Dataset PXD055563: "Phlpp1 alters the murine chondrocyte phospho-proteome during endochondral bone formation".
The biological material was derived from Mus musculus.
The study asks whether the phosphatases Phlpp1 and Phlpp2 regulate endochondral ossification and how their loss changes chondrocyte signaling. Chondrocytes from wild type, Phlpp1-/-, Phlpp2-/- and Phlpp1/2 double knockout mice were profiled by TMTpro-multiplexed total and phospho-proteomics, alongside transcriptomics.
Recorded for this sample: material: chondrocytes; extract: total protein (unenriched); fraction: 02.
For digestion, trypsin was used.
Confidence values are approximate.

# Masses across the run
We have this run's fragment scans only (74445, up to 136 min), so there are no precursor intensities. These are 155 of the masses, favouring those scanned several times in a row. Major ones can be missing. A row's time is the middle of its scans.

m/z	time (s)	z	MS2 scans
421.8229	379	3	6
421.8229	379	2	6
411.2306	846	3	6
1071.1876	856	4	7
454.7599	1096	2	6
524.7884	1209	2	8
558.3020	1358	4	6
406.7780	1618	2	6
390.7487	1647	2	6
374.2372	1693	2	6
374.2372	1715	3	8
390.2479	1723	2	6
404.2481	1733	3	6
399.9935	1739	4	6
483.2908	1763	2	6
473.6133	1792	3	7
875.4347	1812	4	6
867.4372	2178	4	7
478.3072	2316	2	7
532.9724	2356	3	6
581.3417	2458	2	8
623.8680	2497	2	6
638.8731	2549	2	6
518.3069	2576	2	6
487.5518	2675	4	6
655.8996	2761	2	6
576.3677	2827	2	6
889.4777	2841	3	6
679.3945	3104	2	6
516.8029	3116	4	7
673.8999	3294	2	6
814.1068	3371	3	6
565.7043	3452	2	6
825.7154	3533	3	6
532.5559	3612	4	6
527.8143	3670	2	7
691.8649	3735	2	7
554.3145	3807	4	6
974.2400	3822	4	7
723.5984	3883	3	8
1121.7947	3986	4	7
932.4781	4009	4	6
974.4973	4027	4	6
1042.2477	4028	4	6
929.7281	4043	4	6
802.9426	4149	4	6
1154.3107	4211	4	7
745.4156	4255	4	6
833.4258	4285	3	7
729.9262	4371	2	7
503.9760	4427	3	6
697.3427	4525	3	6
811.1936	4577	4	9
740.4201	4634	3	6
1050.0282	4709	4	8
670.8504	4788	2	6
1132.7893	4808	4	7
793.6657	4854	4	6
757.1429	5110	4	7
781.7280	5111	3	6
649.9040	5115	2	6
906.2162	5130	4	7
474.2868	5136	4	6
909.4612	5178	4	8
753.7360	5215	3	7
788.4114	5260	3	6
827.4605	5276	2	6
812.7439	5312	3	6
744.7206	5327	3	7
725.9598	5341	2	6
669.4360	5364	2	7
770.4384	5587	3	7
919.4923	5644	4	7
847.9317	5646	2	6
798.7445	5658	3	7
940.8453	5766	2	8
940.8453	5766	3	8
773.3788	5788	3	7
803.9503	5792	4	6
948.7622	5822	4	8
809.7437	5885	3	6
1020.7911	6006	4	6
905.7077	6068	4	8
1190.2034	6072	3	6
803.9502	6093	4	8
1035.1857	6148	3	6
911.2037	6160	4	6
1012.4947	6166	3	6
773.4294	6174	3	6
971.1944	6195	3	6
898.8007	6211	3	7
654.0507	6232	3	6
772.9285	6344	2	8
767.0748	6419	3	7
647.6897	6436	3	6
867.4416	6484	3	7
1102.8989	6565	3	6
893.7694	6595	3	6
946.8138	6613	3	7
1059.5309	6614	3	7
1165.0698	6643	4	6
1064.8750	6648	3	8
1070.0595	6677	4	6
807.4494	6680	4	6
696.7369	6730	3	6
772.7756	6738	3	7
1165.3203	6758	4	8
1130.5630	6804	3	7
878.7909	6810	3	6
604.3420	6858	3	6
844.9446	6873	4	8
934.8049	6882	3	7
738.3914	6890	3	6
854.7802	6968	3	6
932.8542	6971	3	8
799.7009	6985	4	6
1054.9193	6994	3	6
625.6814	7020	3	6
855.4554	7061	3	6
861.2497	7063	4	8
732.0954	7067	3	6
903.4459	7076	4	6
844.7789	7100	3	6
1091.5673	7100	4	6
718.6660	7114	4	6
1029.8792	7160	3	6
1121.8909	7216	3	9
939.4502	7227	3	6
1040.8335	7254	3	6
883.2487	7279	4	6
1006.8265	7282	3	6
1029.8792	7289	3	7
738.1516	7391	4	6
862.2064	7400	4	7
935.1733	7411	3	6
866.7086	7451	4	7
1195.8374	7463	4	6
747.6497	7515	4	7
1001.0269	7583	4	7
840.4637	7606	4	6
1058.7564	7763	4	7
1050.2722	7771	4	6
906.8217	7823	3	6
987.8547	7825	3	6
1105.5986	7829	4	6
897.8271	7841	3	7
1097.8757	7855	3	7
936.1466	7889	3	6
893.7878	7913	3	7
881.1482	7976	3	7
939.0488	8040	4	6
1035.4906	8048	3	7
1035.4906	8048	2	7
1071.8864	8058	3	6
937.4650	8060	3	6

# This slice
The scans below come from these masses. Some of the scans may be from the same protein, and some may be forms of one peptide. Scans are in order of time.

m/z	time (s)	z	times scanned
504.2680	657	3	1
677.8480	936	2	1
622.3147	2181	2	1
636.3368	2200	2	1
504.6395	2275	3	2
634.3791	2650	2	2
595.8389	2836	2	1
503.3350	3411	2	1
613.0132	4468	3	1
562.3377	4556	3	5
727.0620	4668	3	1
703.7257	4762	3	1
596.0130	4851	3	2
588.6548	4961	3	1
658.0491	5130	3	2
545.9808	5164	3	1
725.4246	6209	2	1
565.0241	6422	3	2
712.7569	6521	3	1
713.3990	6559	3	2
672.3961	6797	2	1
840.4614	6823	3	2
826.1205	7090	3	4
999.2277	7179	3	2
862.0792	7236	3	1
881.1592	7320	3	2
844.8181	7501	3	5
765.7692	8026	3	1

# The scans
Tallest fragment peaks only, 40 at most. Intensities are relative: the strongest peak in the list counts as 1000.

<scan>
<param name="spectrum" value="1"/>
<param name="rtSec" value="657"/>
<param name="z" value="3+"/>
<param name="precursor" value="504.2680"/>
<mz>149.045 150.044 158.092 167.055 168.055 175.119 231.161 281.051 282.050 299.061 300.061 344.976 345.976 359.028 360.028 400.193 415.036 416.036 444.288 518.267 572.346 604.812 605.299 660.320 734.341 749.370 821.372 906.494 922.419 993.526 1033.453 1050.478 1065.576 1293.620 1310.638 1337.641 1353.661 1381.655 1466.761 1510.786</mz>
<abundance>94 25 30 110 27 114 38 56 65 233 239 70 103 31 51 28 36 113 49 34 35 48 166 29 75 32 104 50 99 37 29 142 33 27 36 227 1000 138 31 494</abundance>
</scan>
Peak annotations: 158.09: y1-NH3 | 175.12: y1 | 231.16: b1++ | 400.19: y3-NH3 | 518.27: y4 | 572.35: b2-NH3 | 604.81: b8++ | 605.30: y5 | 734.34: y6 | 821.37: y7 | 906.49: b5 | 922.42: y8 | 993.53: b6 | 1033.45: y9-NH3 | 1050.48: y9 | 1510.79: precursor
Call: [+304.2071]-RQTSESTNQR
Confidence: very strong
Source protein: Transmembrane emp24 domain-containing protein 9 (Tmed9, Q99KF1)

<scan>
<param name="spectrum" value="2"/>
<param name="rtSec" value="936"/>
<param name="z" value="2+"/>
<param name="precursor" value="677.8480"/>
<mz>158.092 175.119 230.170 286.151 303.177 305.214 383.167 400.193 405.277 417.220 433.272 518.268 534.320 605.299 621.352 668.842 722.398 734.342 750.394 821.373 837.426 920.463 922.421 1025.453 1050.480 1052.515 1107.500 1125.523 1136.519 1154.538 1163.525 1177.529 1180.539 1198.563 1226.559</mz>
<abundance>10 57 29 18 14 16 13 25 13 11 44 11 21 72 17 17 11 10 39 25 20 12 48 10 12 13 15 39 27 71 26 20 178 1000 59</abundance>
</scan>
Compared with scan 1, the neutral mass is about 156.10 Da lighter. The peaks in common include scan 1's y1, y4, y5, y6, y7 and y8. Shifted by that mass: scan 1's b5 to 750.39 (b4 here), b6 to 837.43 (b5 here).
Peak annotations: 158.09: y1-NH3 | 175.12: y1 | 286.15: y2-NH3 | 303.18: y2 | 305.21: tag ion | 400.19: y3-NH3 | 405.28: a1 | 417.22: y3 | 433.27: b1 | 518.27: y4 | 534.32: b2 | 605.30: y5 | 621.35: b3 | 668.84: precursor-H2O++ | 722.40: a4 | 734.34: y6 | 750.39: b4 | 821.37: y7 | 837.43: b5 | 920.46: b6-H2O | 922.42: y8 | 1052.52: b7
Call: [+304.2071]-QTSESTNQR
Confidence: very strong
Source protein: Transmembrane emp24 domain-containing protein 9 (Tmed9, Q99KF1)

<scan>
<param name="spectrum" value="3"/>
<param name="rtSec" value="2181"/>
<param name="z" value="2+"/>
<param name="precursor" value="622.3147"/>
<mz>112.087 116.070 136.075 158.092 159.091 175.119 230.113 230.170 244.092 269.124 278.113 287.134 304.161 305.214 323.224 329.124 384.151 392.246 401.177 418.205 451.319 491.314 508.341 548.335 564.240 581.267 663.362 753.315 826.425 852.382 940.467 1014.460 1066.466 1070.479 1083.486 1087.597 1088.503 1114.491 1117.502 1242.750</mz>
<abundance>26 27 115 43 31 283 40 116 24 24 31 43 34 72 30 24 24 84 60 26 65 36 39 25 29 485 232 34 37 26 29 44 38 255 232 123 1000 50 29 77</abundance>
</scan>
Peak annotations: 112.09: Imm-R-NH3 | 136.08: Imm-Y | 158.09: y1-NH3 | 175.12: y1 | 244.09: internal-NE | 278.11: internal-YN | 287.13: y2-NH3 | 304.16: y2 | 305.21: tag ion | 392.25: b1 | 401.18: y3-NH3 | 418.21: y3 | 491.31: b2 | 548.34: b3 | 564.24: y4-NH3 | 581.27: y4 | 663.36: b4 | 753.32: y6 | 826.43: b5 | 852.38: y7 | 940.47: b6
Call: [+304.2071]-SVGDYNER
Confidence: very strong
Source protein: Midasin (Mdn1, A2ANY6)

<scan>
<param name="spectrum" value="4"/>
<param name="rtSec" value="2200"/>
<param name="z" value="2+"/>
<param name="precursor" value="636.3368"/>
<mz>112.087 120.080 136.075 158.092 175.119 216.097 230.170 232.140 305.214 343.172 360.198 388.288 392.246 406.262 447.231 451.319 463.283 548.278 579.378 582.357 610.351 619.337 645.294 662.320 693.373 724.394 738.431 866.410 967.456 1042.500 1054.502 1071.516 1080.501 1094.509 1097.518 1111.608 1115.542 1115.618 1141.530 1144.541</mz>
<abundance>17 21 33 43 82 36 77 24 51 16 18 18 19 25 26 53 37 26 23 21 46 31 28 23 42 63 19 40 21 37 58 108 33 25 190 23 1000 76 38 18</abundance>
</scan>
Peak annotations: 112.09: Imm-R-NH3 | 120.08: Imm-F | 158.09: y1-NH3 | 175.12: y1 | 232.14: y2 | 305.21: tag ion | 343.17: y3-NH3 | 360.20: y3 | 406.26: b1 | 447.23: y4 | 463.28: b2 | 548.28: y5 | 582.36: a3 | 610.35: b3 | 645.29: y6-NH3 | 662.32: y6 | 724.39: b4 | 866.41: y8
Call: [+304.2071]-TGFNTSQGR
Confidence: very strong
Source protein: Endoplasmic reticulum transmembrane helix translocase (Atp13a1, Q9EPE9)

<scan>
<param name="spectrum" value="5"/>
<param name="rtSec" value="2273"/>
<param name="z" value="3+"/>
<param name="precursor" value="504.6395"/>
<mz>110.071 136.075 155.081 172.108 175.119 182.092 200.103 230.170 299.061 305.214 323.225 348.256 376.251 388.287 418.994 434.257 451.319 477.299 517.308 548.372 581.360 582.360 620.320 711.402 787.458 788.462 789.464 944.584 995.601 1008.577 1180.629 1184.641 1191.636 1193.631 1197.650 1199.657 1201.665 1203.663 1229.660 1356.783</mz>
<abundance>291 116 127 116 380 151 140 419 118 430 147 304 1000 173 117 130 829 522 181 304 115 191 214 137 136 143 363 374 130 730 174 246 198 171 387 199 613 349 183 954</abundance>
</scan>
Peak annotations: 175.12: y1 | 305.21: tag ion | 434.26: b1 | 517.31: y4 | 995.60: b3
Call: [+304.2071]-EK[+304.2071]ETQLR
Confidence: strong
Source protein: Calmodulin-regulated spectrin-associated protein 2 (Camsap2, Q8C1B1)

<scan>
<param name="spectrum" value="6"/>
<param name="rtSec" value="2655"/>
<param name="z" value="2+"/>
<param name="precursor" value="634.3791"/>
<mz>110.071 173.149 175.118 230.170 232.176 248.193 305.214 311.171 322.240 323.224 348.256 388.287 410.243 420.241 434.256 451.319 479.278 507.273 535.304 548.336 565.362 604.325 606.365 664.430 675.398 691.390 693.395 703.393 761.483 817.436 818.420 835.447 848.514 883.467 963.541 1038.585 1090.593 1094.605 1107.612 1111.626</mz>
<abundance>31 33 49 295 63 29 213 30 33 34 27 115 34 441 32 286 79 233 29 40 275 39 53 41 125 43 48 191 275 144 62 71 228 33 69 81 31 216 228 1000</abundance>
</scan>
Peak annotations: no ion series assigned
Call: no confident match

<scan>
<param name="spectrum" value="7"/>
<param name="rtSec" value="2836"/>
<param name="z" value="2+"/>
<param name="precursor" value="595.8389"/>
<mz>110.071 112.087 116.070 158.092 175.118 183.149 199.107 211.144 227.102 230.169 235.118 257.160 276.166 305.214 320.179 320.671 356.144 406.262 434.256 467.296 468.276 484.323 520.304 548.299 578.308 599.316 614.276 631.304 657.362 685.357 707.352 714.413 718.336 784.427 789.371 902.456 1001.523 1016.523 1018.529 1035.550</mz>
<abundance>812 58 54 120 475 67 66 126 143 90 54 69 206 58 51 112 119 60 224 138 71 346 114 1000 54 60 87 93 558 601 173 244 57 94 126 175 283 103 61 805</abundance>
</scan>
Peak annotations: 112.09: Imm-R-NH3 | 158.09: y1-NH3 | 175.12: y1 | 257.16: y2-NH3 | 305.21: tag ion | 467.30: y4-NH3 | 484.32: y4 | 578.31: b3 | 707.35: b4 | 714.41: y6
Call: [+304.2071]-GDTEPLVR
Confidence: strong
Source protein: Midasin (Mdn1, A2ANY6)

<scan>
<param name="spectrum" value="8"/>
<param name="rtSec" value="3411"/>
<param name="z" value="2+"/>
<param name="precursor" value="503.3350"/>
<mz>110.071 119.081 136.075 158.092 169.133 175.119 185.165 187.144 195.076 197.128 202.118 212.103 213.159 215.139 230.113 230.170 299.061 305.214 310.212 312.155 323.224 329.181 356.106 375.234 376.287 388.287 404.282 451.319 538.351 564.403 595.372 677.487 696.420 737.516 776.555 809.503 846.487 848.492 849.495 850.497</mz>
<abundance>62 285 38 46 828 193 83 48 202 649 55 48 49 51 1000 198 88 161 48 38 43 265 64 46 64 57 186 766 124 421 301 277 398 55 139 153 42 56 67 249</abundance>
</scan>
Peak annotations: 305.21: tag ion | 329.18: b4 | 451.32: y1 | 564.40: y2 | 677.49: y3
Call: AGSLILK[+304.2071]
Confidence: strong
Source protein: Calmodulin-regulated spectrin-associated protein 2 (Camsap2, Q8C1B1)

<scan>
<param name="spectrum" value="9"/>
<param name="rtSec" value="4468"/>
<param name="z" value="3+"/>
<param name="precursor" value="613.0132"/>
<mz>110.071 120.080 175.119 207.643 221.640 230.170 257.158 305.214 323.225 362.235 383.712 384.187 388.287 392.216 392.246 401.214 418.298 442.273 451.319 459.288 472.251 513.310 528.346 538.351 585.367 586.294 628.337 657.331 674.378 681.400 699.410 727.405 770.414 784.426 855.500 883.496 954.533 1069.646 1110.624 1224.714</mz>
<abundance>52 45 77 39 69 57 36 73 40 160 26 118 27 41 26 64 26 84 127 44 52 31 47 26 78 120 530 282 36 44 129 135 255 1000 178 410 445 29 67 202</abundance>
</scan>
Peak annotations: 110.07: Imm-H | 175.12: y1 | 221.64: b1++ | 257.16: b2++ | 305.21: tag ion | 383.71: b5-H2O++ | 384.19: y3-NH3 | 401.21: y3 | 442.27: b1 | 472.25: y4 | 513.31: b2 | 586.29: y5 | 628.34: b3 | 657.33: y6 | 699.41: a4 | 727.41: b4 | 770.41: y7 | 784.43: b5 | 855.50: a6 | 883.50: b6 | 954.53: b7 | 1110.62: y11
Call: [+304.2071]-HADVGVALLANAPER
Confidence: very strong
Source protein: Endoplasmic reticulum transmembrane helix translocase (Atp13a1, Q9EPE9)

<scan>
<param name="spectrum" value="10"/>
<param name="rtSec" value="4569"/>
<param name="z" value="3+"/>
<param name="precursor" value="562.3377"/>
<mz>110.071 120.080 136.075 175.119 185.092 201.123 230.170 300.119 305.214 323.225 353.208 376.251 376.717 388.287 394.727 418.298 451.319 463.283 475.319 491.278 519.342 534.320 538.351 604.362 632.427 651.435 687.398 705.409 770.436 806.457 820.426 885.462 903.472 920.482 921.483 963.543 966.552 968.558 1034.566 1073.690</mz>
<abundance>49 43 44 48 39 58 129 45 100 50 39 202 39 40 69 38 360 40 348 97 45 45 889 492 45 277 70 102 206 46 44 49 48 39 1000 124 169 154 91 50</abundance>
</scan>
Peak annotations: 201.12: internal-IS | 305.21: tag ion | 376.25: b1 | 451.32: y1 | 475.32: b2 | 538.35: y2 | 604.36: b3 | 651.44: y3 | 687.40: b4-H2O | 705.41: b4 | 806.46: b5 | 903.47: b6-H2O | 921.48: b6 | 1034.57: b7
Call: [+304.2071]-AVETTDIISK[+304.2071]
Confidence: very strong
Source protein: Serine/threonine-protein phosphatase PGAM5, mitochondrial (Pgam5, Q8BX10)

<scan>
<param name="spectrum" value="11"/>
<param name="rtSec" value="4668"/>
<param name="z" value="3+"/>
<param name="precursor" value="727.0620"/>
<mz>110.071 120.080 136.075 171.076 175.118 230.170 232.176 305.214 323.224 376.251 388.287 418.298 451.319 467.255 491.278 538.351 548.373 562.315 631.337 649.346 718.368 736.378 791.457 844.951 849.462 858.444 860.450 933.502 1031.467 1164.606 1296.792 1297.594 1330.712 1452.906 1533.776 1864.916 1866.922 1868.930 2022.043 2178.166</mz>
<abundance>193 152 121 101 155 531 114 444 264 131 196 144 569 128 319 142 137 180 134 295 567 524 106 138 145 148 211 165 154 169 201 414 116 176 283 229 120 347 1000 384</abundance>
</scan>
Peak annotations: 305.21: tag ion | 376.25: b1 | 451.32: y1 | 491.28: b2 | 538.35: y2 | 562.32: b3 | 631.34: b4-H2O | 649.35: b4 | 718.37: b5-H2O | 736.38: b5 | 844.95: y14++ | 849.46: b6 | 1330.71: y10
Call: [+304.2071]-ADASSLTVDVTSPASK[+304.2071] and a sodium ion in place of a proton (+21.982 Da), position not fixed by the fragments
Confidence: strong
Source protein: Golgi reassembly-stacking protein 2 (Gorasp2, Q99JX3)

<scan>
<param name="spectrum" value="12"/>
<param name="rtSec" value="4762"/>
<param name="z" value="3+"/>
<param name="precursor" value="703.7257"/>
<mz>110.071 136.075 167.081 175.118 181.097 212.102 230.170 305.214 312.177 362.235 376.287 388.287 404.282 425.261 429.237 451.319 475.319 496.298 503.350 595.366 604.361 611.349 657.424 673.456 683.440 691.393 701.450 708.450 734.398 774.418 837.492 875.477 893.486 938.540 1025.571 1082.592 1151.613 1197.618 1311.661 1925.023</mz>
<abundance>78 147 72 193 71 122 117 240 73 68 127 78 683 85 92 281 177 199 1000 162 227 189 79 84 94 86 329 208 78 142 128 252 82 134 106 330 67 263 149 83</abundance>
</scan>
Peak annotations: 110.07: Imm-H | 175.12: y1 | 212.10: internal-PN | 305.21: tag ion | 312.18: y2 | 376.29: a1 | 404.28: b1 | 425.26: y3 | 496.30: y4 | 503.35: b2 | 595.37: y5 | 673.46: a4 | 683.44: b4-H2O | 701.45: b4 | 708.45: y6 | 837.49: y7 | 938.54: y8 | 1025.57: y9 | 1082.59: y10 | 1197.62: y11 | 1311.66: y12
Call: [+304.2071]-VVPTPNN[+0.9840]GSTELVALHR
Confidence: very strong
Source protein: Endoplasmic reticulum transmembrane helix translocase (Atp13a1, Q9EPE9)

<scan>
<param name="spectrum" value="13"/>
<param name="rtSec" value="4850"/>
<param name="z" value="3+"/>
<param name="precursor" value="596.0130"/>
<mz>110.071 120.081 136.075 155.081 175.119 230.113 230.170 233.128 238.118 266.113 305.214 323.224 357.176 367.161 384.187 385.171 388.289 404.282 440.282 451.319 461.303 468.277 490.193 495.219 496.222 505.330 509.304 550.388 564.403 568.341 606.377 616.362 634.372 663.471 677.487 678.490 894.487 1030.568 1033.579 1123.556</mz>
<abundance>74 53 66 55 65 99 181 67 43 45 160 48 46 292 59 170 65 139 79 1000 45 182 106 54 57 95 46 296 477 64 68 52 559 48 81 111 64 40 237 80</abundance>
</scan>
Peak annotations: 136.08: Imm-Y | 305.21: tag ion | 404.28: b1 | 451.32: y1 | 490.19: internal-PYND | 505.33: b2 | 550.39: y2 | 606.38: a3 | 616.36: b3-H2O | 634.37: b3 | 663.47: y3 | 894.49: b5 | 1123.56: b7
Call: [+304.2071]-VTEPYNDLVK[+304.2071]
Confidence: very strong
Source protein: Metal transporter CNNM4 (Cnnm4, Q69ZF7)

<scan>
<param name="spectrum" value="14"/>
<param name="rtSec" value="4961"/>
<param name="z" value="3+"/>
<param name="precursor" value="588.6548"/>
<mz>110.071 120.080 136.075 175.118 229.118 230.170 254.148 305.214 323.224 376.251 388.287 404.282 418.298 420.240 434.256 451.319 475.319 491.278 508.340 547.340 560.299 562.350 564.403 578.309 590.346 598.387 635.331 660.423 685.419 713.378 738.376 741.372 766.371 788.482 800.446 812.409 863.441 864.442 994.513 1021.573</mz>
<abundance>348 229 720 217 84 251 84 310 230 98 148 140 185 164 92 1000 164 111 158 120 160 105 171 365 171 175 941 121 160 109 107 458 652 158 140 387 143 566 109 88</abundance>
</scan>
Peak annotations: 120.08: Imm-F | 305.21: tag ion | 420.24: b1 | 451.32: y1 | 491.28: y6-NH3++ | 598.39: y2 | 635.33: b3 | 685.42: y3 | 738.38: a4 | 766.37: b4 | 800.45: y4
Call: [+304.2071]-DSQMVVDSFK[+304.2071]
Confidence: very strong
Source protein: Formin-binding protein 1-like (Fnbp1l, Q8K012)

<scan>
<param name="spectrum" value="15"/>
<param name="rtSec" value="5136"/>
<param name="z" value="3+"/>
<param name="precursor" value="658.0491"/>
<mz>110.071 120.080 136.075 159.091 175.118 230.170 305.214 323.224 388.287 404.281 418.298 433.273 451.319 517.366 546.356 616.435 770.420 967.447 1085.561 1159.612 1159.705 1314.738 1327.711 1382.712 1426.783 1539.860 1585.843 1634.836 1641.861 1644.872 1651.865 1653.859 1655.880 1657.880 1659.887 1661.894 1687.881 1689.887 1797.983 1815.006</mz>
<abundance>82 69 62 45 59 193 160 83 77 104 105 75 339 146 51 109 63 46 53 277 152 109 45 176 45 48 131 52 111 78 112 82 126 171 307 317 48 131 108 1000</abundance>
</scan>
Peak annotations: 305.21: tag ion | 433.27: b1 | 451.32: y1 | 546.36: b2 | 1327.71: y8 | 1426.78: y9 | 1539.86: y10
Call: [+304.2071]-QLVEQVEQIQK[+304.2071] with a sodium ion in place of a proton (+21.982 Da) (unlocalised)
Confidence: weak
Source protein: Transmembrane emp24 domain-containing protein 9 (Tmed9, Q99KF1), if the peptide is right

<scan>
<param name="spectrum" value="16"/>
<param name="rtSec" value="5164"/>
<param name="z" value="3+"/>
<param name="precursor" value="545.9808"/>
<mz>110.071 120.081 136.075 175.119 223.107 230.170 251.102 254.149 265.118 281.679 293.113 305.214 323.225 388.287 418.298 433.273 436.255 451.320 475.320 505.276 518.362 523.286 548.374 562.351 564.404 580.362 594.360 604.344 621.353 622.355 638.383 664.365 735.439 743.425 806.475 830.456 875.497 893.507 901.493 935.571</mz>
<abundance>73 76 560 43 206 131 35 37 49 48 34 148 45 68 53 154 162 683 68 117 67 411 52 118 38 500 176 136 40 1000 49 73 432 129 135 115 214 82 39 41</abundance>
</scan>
Peak annotations: 136.08: Imm-Y | 223.11: internal-SY-CO | 251.10: internal-SY | 265.12: internal-YE-CO | 281.68: y2-H2O++ | 293.11: internal-YE | 305.21: tag ion | 436.26: b1 | 451.32: y1 | 505.28: b2-H2O | 523.29: b2 | 562.35: y2-H2O | 580.36: y2 | 594.36: a3 | 604.34: b3-H2O | 622.36: b3 | 735.44: b4 | 743.43: y3 | 806.48: b5 | 830.46: y4 | 875.50: b6-H2O | 893.51: b6 | 901.49: y5
Call: [+304.2071]-MSVLASYEK[+304.2071]
Confidence: very strong
Source protein: Endoplasmic reticulum transmembrane helix translocase (Atp13a1, Q9EPE9)

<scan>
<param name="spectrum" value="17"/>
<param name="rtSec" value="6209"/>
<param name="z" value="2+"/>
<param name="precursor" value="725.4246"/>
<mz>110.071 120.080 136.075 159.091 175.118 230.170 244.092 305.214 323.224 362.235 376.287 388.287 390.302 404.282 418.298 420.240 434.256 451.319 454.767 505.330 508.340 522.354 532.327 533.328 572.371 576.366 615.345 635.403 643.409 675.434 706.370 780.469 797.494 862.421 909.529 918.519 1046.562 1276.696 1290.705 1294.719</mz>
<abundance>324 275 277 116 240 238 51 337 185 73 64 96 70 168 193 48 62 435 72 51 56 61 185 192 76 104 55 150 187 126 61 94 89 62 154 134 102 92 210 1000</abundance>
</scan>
Peak annotations: 175.12: y1 | 305.21: tag ion | 376.29: a1 | 404.28: b1 | 505.33: b2 | 532.33: y4 | 576.37: b3 | 675.43: b4 | 918.52: b6 | 1046.56: y9
Call: [+304.2071]-VTAVQDLLMR
Confidence: very strong
Source protein: Midasin (Mdn1, A2ANY6)

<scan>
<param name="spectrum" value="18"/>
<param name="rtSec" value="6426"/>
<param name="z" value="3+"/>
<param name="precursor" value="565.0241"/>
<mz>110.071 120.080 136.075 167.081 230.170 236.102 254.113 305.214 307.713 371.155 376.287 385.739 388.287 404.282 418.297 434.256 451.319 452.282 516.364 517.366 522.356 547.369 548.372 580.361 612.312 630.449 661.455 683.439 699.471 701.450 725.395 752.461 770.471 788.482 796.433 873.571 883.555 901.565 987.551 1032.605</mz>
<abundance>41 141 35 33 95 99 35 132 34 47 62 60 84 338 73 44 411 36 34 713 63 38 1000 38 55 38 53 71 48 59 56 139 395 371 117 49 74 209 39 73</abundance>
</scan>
Peak annotations: 305.21: tag ion | 376.29: a1 | 404.28: b1 | 451.32: y1 | 517.37: b2 | 548.37: y2 | 661.46: y3 | 683.44: b4-H2O | 701.45: b4 | 770.47: b5-H2O | 788.48: b5 | 873.57: a6 | 883.56: b6-H2O | 901.57: b6 | 1032.61: b7
Call: [+304.2071]-VLPSSLMLPK[+304.2071]
Confidence: very strong
Source protein: Citramalyl-CoA lyase, mitochondrial (Clybl, Q8R4N0)

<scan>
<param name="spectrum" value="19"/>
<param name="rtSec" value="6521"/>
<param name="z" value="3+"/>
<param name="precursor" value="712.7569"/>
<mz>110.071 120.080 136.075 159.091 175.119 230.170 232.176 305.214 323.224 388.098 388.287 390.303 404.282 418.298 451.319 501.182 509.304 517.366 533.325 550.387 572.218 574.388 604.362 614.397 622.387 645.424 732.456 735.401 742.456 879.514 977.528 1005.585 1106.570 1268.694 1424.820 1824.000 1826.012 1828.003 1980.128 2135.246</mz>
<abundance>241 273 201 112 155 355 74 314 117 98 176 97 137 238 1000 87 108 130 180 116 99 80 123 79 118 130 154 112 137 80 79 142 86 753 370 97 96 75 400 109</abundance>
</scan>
Peak annotations: 120.08: Imm-F | 305.21: tag ion | 390.30: a1 | 418.30: b1 | 451.32: y1 | 533.33: b2 | 604.36: b3 | 735.40: b4 | 977.53: b6 | 1106.57: b7
Call: [+304.2071]-LDAMLEEFK[+304.2071]K[+304.2071]
Confidence: very strong
Source protein: Metal transporter CNNM4 (Cnnm4, Q69ZF7) (or a close relative)

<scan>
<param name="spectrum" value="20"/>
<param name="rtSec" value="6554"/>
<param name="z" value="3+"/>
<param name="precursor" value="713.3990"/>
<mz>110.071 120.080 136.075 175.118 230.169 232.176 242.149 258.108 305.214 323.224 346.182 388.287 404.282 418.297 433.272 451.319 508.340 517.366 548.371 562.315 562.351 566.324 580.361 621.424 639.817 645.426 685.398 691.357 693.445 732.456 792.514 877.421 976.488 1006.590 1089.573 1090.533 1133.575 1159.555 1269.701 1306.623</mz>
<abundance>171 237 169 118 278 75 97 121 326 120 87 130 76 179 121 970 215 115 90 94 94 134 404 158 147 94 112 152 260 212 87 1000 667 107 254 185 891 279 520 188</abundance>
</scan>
Peak annotations: 242.15: internal-IQ | 258.11: internal-QE | 305.21: tag ion | 433.27: b1 | 451.32: y1 | 562.32: b2 | 562.35: y2-H2O | 580.36: y2 | 691.36: b3 | 693.45: y3 | 792.51: y4 | 877.42: b5 | 976.49: b6 | 1089.57: b7
Call: [+304.2071]-QEEADVIQEVLEK[+304.2071]
Confidence: very strong
Source protein: Midasin (Mdn1, A2ANY6)

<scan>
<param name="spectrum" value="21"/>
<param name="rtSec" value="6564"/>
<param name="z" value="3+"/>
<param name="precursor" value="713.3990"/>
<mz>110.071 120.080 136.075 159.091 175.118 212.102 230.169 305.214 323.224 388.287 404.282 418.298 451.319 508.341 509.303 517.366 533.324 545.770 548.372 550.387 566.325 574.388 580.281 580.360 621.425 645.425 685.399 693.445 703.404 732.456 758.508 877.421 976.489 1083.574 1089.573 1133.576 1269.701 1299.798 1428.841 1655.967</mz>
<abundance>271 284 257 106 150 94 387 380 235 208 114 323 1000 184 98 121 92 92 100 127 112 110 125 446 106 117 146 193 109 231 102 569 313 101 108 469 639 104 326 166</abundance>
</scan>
Same precursor as scan 20 and at about the same time. Shared peaks include that scan's b5, b6, b7, y1, y2 and y3.
Peak annotations: 305.21: tag ion | 451.32: y1 | 580.36: y2 | 693.45: y3 | 877.42: b5 | 976.49: b6 | 1089.57: b7
Call: [+304.2071]-QEEADVIQEVLEK[+304.2071]
Confidence: very strong
Source protein: Midasin (Mdn1, A2ANY6)

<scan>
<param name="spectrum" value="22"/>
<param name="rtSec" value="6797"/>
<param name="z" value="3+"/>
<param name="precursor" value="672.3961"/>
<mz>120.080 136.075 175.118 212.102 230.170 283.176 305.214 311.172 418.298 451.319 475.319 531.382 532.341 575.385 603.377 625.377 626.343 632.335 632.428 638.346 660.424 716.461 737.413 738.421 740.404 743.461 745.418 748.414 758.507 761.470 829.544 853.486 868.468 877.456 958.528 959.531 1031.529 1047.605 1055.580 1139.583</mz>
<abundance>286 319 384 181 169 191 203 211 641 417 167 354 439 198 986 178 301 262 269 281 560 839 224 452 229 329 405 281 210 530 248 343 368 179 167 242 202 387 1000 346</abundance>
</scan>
Peak annotations: 175.12: y1 | 212.10: internal-PGG | 305.21: tag ion | 311.17: internal-PGGV | 418.30: b1 | 532.34: b2 | 575.39: a3 | 603.38: b3 | 632.34: y5 | 716.46: b4 | 745.42: y6 | 829.54: b5 | 958.53: y9 | 959.53: y9 M+1 | 1055.58: y10
Call: [+304.2071]-LNALLEPGGVLTINER via the M+2 peak
Confidence: very strong
Source protein: Midasin (Mdn1, A2ANY6)

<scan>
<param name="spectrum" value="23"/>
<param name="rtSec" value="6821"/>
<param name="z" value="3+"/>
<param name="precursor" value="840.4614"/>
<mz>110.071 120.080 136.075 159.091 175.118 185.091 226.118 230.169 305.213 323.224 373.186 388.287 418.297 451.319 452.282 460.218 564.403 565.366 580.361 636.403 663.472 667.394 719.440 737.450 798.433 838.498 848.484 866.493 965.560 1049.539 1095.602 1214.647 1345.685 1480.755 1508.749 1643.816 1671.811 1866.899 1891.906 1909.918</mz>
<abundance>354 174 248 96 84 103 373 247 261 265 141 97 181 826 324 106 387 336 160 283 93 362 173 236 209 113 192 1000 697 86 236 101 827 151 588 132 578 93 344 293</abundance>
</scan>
Peak annotations: 120.08: Imm-F | 185.09: internal-SP | 226.12: internal-PQ | 305.21: tag ion | 373.19: internal-PQF | 451.32: y1 | 452.28: b1 | 460.22: internal-PQFS | 565.37: b2 | 580.36: y2 | 636.40: b3 | 667.39: y3 | 719.44: b4-H2O | 737.45: b4 | 798.43: y4 | 838.50: a5 | 848.48: b5-H2O | 866.49: b5 | 965.56: b6 | 1095.60: y7
Call: [+304.2071]-FLATEVPQFSPSLMSEK[+304.2071]
Confidence: very strong
Source protein: Metal transporter CNNM4 (Cnnm4, Q69ZF7)

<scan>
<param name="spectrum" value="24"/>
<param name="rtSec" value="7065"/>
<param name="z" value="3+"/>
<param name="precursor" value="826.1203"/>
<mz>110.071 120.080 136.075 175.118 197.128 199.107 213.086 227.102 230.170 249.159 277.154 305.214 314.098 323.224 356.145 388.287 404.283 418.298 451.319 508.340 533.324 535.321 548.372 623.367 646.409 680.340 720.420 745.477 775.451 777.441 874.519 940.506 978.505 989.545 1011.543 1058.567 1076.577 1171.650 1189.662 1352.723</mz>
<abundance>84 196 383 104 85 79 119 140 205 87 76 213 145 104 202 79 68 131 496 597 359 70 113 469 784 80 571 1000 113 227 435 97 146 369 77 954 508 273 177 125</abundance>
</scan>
Peak annotations: 136.08: Imm-Y | 213.09: internal-PN[+0.9840] | 249.16: internal-IY-CO | 277.15: internal-IY | 305.21: tag ion | 418.30: b1 | 451.32: y1 | 508.34: y2 | 533.32: b2 | 623.37: y3 | 646.41: b3 | 720.42: y4 | 745.48: b4 | 777.44: y5 | 874.52: b5 | 940.51: y6 | 989.55: b6 | 1011.54: y7 | 1058.57: b7-H2O | 1076.58: b7 | 1171.65: b8-H2O | 1189.66: b8 | 1352.72: b9
Call: [+304.2071]-LDIVEDSIYIAYGPN[+0.9840]GK[+304.2071]
Confidence: very strong
Source protein: RNA-binding protein 12 (Rbm12, Q8R4X3)

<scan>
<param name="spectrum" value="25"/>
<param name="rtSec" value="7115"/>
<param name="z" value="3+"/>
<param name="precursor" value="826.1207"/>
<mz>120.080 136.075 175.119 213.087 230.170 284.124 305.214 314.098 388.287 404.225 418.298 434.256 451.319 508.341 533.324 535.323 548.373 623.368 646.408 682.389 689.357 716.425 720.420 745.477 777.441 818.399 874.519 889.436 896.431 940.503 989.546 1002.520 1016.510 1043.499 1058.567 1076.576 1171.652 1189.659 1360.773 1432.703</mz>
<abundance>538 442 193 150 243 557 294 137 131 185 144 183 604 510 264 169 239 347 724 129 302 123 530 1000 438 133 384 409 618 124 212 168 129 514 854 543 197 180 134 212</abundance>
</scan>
Same precursor as scan 24. Recurring here: that scan's b7, b8, y1, y2, y3, y4, y5 and y6.
Peak annotations: 136.08: Imm-Y | 213.09: internal-PN[+0.9840] | 305.21: tag ion | 418.30: b1 | 451.32: y1 | 508.34: y2 | 533.32: b2 | 623.37: y3 | 646.41: b3 | 720.42: y4 | 745.48: b4 | 777.44: y5 | 874.52: b5 | 940.50: y6 | 989.55: b6 | 1058.57: b7-H2O | 1076.58: b7 | 1171.65: b8-H2O | 1189.66: b8
Call: [+304.2071]-LDIVEDSIYIAYGPN[+0.9840]GK[+304.2071]
Confidence: very strong
Source protein: RNA-binding protein 12 (Rbm12, Q8R4X3)

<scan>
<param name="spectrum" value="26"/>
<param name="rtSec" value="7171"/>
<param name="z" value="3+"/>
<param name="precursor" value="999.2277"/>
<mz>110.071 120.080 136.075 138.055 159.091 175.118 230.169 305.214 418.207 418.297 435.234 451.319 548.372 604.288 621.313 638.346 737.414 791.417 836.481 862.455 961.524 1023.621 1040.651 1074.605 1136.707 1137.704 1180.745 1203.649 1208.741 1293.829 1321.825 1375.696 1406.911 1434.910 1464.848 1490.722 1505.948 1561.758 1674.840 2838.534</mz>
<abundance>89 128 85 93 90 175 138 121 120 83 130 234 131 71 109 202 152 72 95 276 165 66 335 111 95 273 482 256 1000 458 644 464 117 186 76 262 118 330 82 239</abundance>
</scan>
Peak annotations: 136.08: Imm-Y | 159.09: Imm-W | 175.12: y1 | 305.21: tag ion | 418.21: y3-NH3 | 418.30: b1 | 435.23: y3 | 604.29: y4-NH3 | 621.31: y4 | 791.42: y6 | 862.46: y7 | 961.52: y8 | 1023.62: b8-NH3 | 1040.65: b8 | 1074.61: y9 | 1137.70: b9 | 1180.75: a10 | 1203.65: y10 | 1208.74: b10 | 1293.83: a11 | 1321.83: b11 | 1375.70: y12 | 1406.91: a12 | 1434.91: b12 | 1490.72: y13 | 1505.95: b13 | 1561.76: y14 | 1674.84: y15
Call: [+304.2071]-LRPGLAAGPALIAN[+0.9840]GDELVAAVWPYR
Confidence: very strong
Source protein: Endoplasmic reticulum transmembrane helix translocase (Atp13a1, Q9EPE9)

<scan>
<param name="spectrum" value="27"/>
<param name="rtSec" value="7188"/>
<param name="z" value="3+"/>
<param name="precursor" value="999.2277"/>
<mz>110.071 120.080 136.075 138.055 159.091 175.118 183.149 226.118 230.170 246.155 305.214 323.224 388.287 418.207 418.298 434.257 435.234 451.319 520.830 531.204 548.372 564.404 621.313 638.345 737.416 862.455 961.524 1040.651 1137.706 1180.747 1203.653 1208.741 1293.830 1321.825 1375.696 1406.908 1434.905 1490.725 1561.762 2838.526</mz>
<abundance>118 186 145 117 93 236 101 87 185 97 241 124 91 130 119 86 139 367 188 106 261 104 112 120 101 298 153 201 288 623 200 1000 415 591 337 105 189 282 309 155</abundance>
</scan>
Same precursor as scan 26 and at about the same time. The peaks in common include scan 26's y3, y4, y7, y8, y10, y12, y13 and y14.
Peak annotations: 136.08: Imm-Y | 159.09: Imm-W | 175.12: y1 | 226.12: internal-AGP | 305.21: tag ion | 418.21: y3-NH3 | 418.30: b1 | 435.23: y3 | 520.83: b8++ | 621.31: y4 | 862.46: y7 | 961.52: y8 | 1040.65: b8 | 1137.71: b9 | 1180.75: a10 | 1203.65: y10 | 1208.74: b10 | 1293.83: a11 | 1321.83: b11 | 1375.70: y12 | 1406.91: a12 | 1434.91: b12 | 1490.73: y13 | 1561.76: y14
Call: [+304.2071]-LRPGLAAGPALIAN[+0.9840]GDELVAAVWPYR
Confidence: very strong
Source protein: Endoplasmic reticulum transmembrane helix translocase (Atp13a1, Q9EPE9)

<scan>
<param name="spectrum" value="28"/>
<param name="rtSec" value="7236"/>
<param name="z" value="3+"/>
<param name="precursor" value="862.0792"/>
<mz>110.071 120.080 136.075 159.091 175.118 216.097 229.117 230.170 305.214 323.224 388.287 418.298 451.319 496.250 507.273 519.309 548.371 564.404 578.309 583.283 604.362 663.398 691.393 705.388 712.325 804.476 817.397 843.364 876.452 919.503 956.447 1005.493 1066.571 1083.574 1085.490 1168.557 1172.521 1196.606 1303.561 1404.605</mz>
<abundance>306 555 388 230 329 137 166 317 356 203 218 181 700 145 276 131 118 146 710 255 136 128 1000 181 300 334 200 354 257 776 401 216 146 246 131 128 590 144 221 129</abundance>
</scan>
Peak annotations: 120.08: Imm-F | 136.08: Imm-Y | 175.12: y1 | 216.10: internal-NT | 229.12: internal-LD | 305.21: tag ion | 496.25: y4 | 507.27: b2 | 578.31: b3 | 583.28: y5 | 663.40: a4 | 691.39: b4 | 712.33: y6 | 804.48: b5 | 843.36: y7 | 919.50: b6 | 956.45: y8 | 1066.57: b7 | 1085.49: y9 | 1172.52: y10 | 1303.56: y11 | 1404.61: y12
Call: [+304.2071]-SDAILDFNTMSEIMESGYTR
Confidence: very strong
Source protein: Metal transporter CNNM4 (Cnnm4, Q69ZF7)

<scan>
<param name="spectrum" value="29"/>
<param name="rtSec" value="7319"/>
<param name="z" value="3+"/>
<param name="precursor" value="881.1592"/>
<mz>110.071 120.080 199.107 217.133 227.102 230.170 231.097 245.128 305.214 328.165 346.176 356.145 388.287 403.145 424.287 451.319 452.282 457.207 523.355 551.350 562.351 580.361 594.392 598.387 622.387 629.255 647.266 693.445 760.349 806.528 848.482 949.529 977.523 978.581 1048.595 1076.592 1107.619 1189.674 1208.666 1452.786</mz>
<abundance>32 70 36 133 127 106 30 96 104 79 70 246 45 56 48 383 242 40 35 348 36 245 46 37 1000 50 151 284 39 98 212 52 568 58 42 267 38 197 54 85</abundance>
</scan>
Peak annotations: 120.08: Imm-F | 199.11: internal-PE-CO | 217.13: internal-PF-CO | 227.10: internal-PE | 231.10: internal-TE | 245.13: internal-PF | 305.21: tag ion | 328.17: internal-PFT-H2O | 346.18: internal-PFT | 356.15: internal-PEE | 403.15: internal-TEGD | 424.29: a1 | 451.32: y1 | 452.28: b1 | 523.36: a2 | 551.35: b2 | 562.35: y2-H2O | 580.36: y2 | 594.39: a3 | 622.39: b3 | 647.27: internal-PFTEGD | 693.45: y3 | 806.53: y4 | 848.48: b5 | 949.53: a6 | 977.52: b6 | 978.58: y6 | 1048.60: a7 | 1076.59: b7 | 1107.62: y7 | 1189.67: b8 | 1208.67: y8 | 1452.79: y10
Call: [+304.2071]-FVAPEEVLPFTEGDILEK[+304.2071]
Confidence: very strong
Source protein: Translation initiation factor eIF2B subunit beta (Eif2b2, Q99LD9)

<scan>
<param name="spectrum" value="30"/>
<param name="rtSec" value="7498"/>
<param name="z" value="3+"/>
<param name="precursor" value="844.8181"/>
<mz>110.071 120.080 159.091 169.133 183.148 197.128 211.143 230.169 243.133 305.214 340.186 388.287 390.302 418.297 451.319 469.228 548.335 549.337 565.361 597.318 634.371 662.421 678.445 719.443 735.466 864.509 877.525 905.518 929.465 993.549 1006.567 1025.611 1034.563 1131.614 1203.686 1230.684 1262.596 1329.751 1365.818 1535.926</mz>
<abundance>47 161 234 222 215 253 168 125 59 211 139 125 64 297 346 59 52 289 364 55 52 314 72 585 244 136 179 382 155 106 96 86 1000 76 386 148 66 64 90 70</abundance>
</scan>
Peak annotations: 159.09: Imm-W | 169.13: internal-PV-CO | 183.15: internal-PL-CO | 197.13: internal-PV | 211.14: internal-PL | 243.13: internal-LE | 305.21: tag ion | 340.19: internal-PLE | 390.30: a1 | 418.30: b1 | 451.32: y1 | 469.23: internal-PLEE | 548.34: y2-NH3 | 549.34: b2 | 565.36: y2 | 662.42: b3 | 678.45: y3 | 719.44: b4 | 735.47: y4 | 864.51: y5 | 877.53: a5 | 905.52: b5 | 993.55: y6 | 1006.57: a6 | 1034.56: b6 | 1131.61: b7 | 1203.69: y8 | 1230.68: b8 | 1329.75: b9
Call: [+304.2071]-LMLGWEPVVPLEEGLNK[+304.2071]
Confidence: very strong
Source protein: UDP-glucuronic acid decarboxylase 1 (Uxs1, Q91XL3)

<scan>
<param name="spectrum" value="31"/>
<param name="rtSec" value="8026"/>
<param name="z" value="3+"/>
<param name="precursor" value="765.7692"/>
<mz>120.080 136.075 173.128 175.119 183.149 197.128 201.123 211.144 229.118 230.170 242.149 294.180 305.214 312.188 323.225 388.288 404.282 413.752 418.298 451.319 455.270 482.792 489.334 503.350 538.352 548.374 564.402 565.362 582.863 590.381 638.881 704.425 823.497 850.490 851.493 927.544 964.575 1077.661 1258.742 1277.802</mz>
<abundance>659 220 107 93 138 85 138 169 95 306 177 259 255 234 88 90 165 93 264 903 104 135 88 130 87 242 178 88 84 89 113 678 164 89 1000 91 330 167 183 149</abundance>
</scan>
Peak annotations: 120.08: Imm-F | 136.08: Imm-Y | 173.13: internal-TV-CO | 183.15: internal-PL-CO | 201.12: internal-TV | 211.14: internal-PL | 242.15: internal-LQ | 305.21: tag ion | 404.28: b1 | 503.35: b2 | 590.38: b3 | 704.43: b4 | 823.50: a5 | 851.49: b5 | 964.58: b6 | 1077.66: b7 | 1258.74: b9-H2O
Call: [+304.2071]-VVSNFILQALQGEPLTVY
Confidence: strong
Source protein: UDP-glucuronic acid decarboxylase 1 (Uxs1, Q91XL3)

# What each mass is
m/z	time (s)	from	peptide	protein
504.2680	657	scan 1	[+304.2071]-RQTSESTNQR	Tmed9
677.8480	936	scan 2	[+304.2071]-QTSESTNQR	Tmed9
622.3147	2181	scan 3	[+304.2071]-SVGDYNER	Mdn1
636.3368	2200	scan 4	[+304.2071]-TGFNTSQGR	Atp13a1
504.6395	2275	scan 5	[+304.2071]-EK[+304.2071]ETQLR	Camsap2
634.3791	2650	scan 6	unknown	-
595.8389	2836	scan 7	[+304.2071]-GDTEPLVR	Mdn1
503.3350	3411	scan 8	AGSLILK[+304.2071]	Camsap2
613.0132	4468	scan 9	[+304.2071]-HADVGVALLANAPER	Atp13a1
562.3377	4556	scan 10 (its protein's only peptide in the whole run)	[+304.2071]-AVETTDIISK[+304.2071]	Pgam5 (rests on one peptide)
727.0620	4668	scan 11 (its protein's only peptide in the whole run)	[+304.2071]-ADASSLTVDVTSPASK[+304.2071] and a sodium ion in place of a proton (+21.982 Da), position not fixed by the fragments	Gorasp2 (rests on one peptide)
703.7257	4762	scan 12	[+304.2071]-VVPTPNN[+0.9840]GSTELVALHR	Atp13a1
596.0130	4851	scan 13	[+304.2071]-VTEPYNDLVK[+304.2071]	Cnnm4
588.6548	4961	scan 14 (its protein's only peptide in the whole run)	[+304.2071]-DSQMVVDSFK[+304.2071]	Fnbp1l (rests on one peptide)
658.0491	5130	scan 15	[+304.2071]-QLVEQVEQIQK[+304.2071] and a sodium ion in place of a proton (+21.982 Da), position not fixed by the fragments (only a guess)	Tmed9, if the peptide is right
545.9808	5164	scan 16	[+304.2071]-MSVLASYEK[+304.2071]	Atp13a1
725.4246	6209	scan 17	[+304.2071]-VTAVQDLLMR	Mdn1
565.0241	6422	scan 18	[+304.2071]-VLPSSLMLPK[+304.2071]	Clybl
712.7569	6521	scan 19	[+304.2071]-LDAMLEEFK[+304.2071]K[+304.2071]	Cnnm4 (or a close relative)
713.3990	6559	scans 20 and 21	[+304.2071]-QEEADVIQEVLEK[+304.2071]	Mdn1
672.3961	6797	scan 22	[+304.2071]-LNALLEPGGVLTINER via the M+2 peak	Mdn1
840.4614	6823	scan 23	[+304.2071]-FLATEVPQFSPSLMSEK[+304.2071]	Cnnm4
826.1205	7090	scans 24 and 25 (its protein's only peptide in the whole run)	[+304.2071]-LDIVEDSIYIAYGPN[+0.9840]GK[+304.2071]	Rbm12 (rests on one peptide)
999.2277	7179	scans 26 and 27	[+304.2071]-LRPGLAAGPALIAN[+0.9840]GDELVAAVWPYR	Atp13a1
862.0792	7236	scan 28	[+304.2071]-SDAILDFNTMSEIMESGYTR	Cnnm4
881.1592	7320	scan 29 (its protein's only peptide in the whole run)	[+304.2071]-FVAPEEVLPFTEGDILEK[+304.2071]	Eif2b2 (rests on one peptide)
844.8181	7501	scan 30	[+304.2071]-LMLGWEPVVPLEEGLNK[+304.2071]	Uxs1
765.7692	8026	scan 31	[+304.2071]-VVSNFILQALQGEPLTVY	Uxs1

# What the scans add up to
- Scans 1 and 2: 2 peptides of Transmembrane emp24 domain-containing protein 9 (Tmed9, Q99KF1). These scans cover residues 193-202 of its 235 residues. Scan 15 may belong here too.
- Scans 3, 7, 17, 20, 21 and 22: 5 peptides of Midasin (Mdn1, A2ANY6). These scans cover residues 862-869, 1309-1321, 2250-2265, 3332-3341 and 5106-5113 of its 5589 residues.
- Scans 4, 9, 12, 16, 26 and 27: 5 peptides of Endoplasmic reticulum transmembrane helix translocase (Atp13a1, Q9EPE9). These scans cover residues 29-54, 141-157, 414-422, 630-638 and 871-885 of its 1200 residues.
- Scans 5 and 8: 2 peptides of Calmodulin-regulated spectrin-associated protein 2 (Camsap2, Q8C1B1). These scans cover residues 84-90 and 1162-1168 of its 1461 residues.
- Scans 13, 19, 23 and 28: 4 peptides of Metal transporter CNNM4 (Cnnm4, Q69ZF7). These scans cover residues 344-353, 385-404, 455-464 and 554-570 of its 771 residues. 1 of the peptides could also come from a close relative.
- Scans 30 and 31: 2 peptides of UDP-glucuronic acid decarboxylase 1 (Uxs1, Q91XL3). These scans cover residues 273-290 and 370-386 of its 420 residues.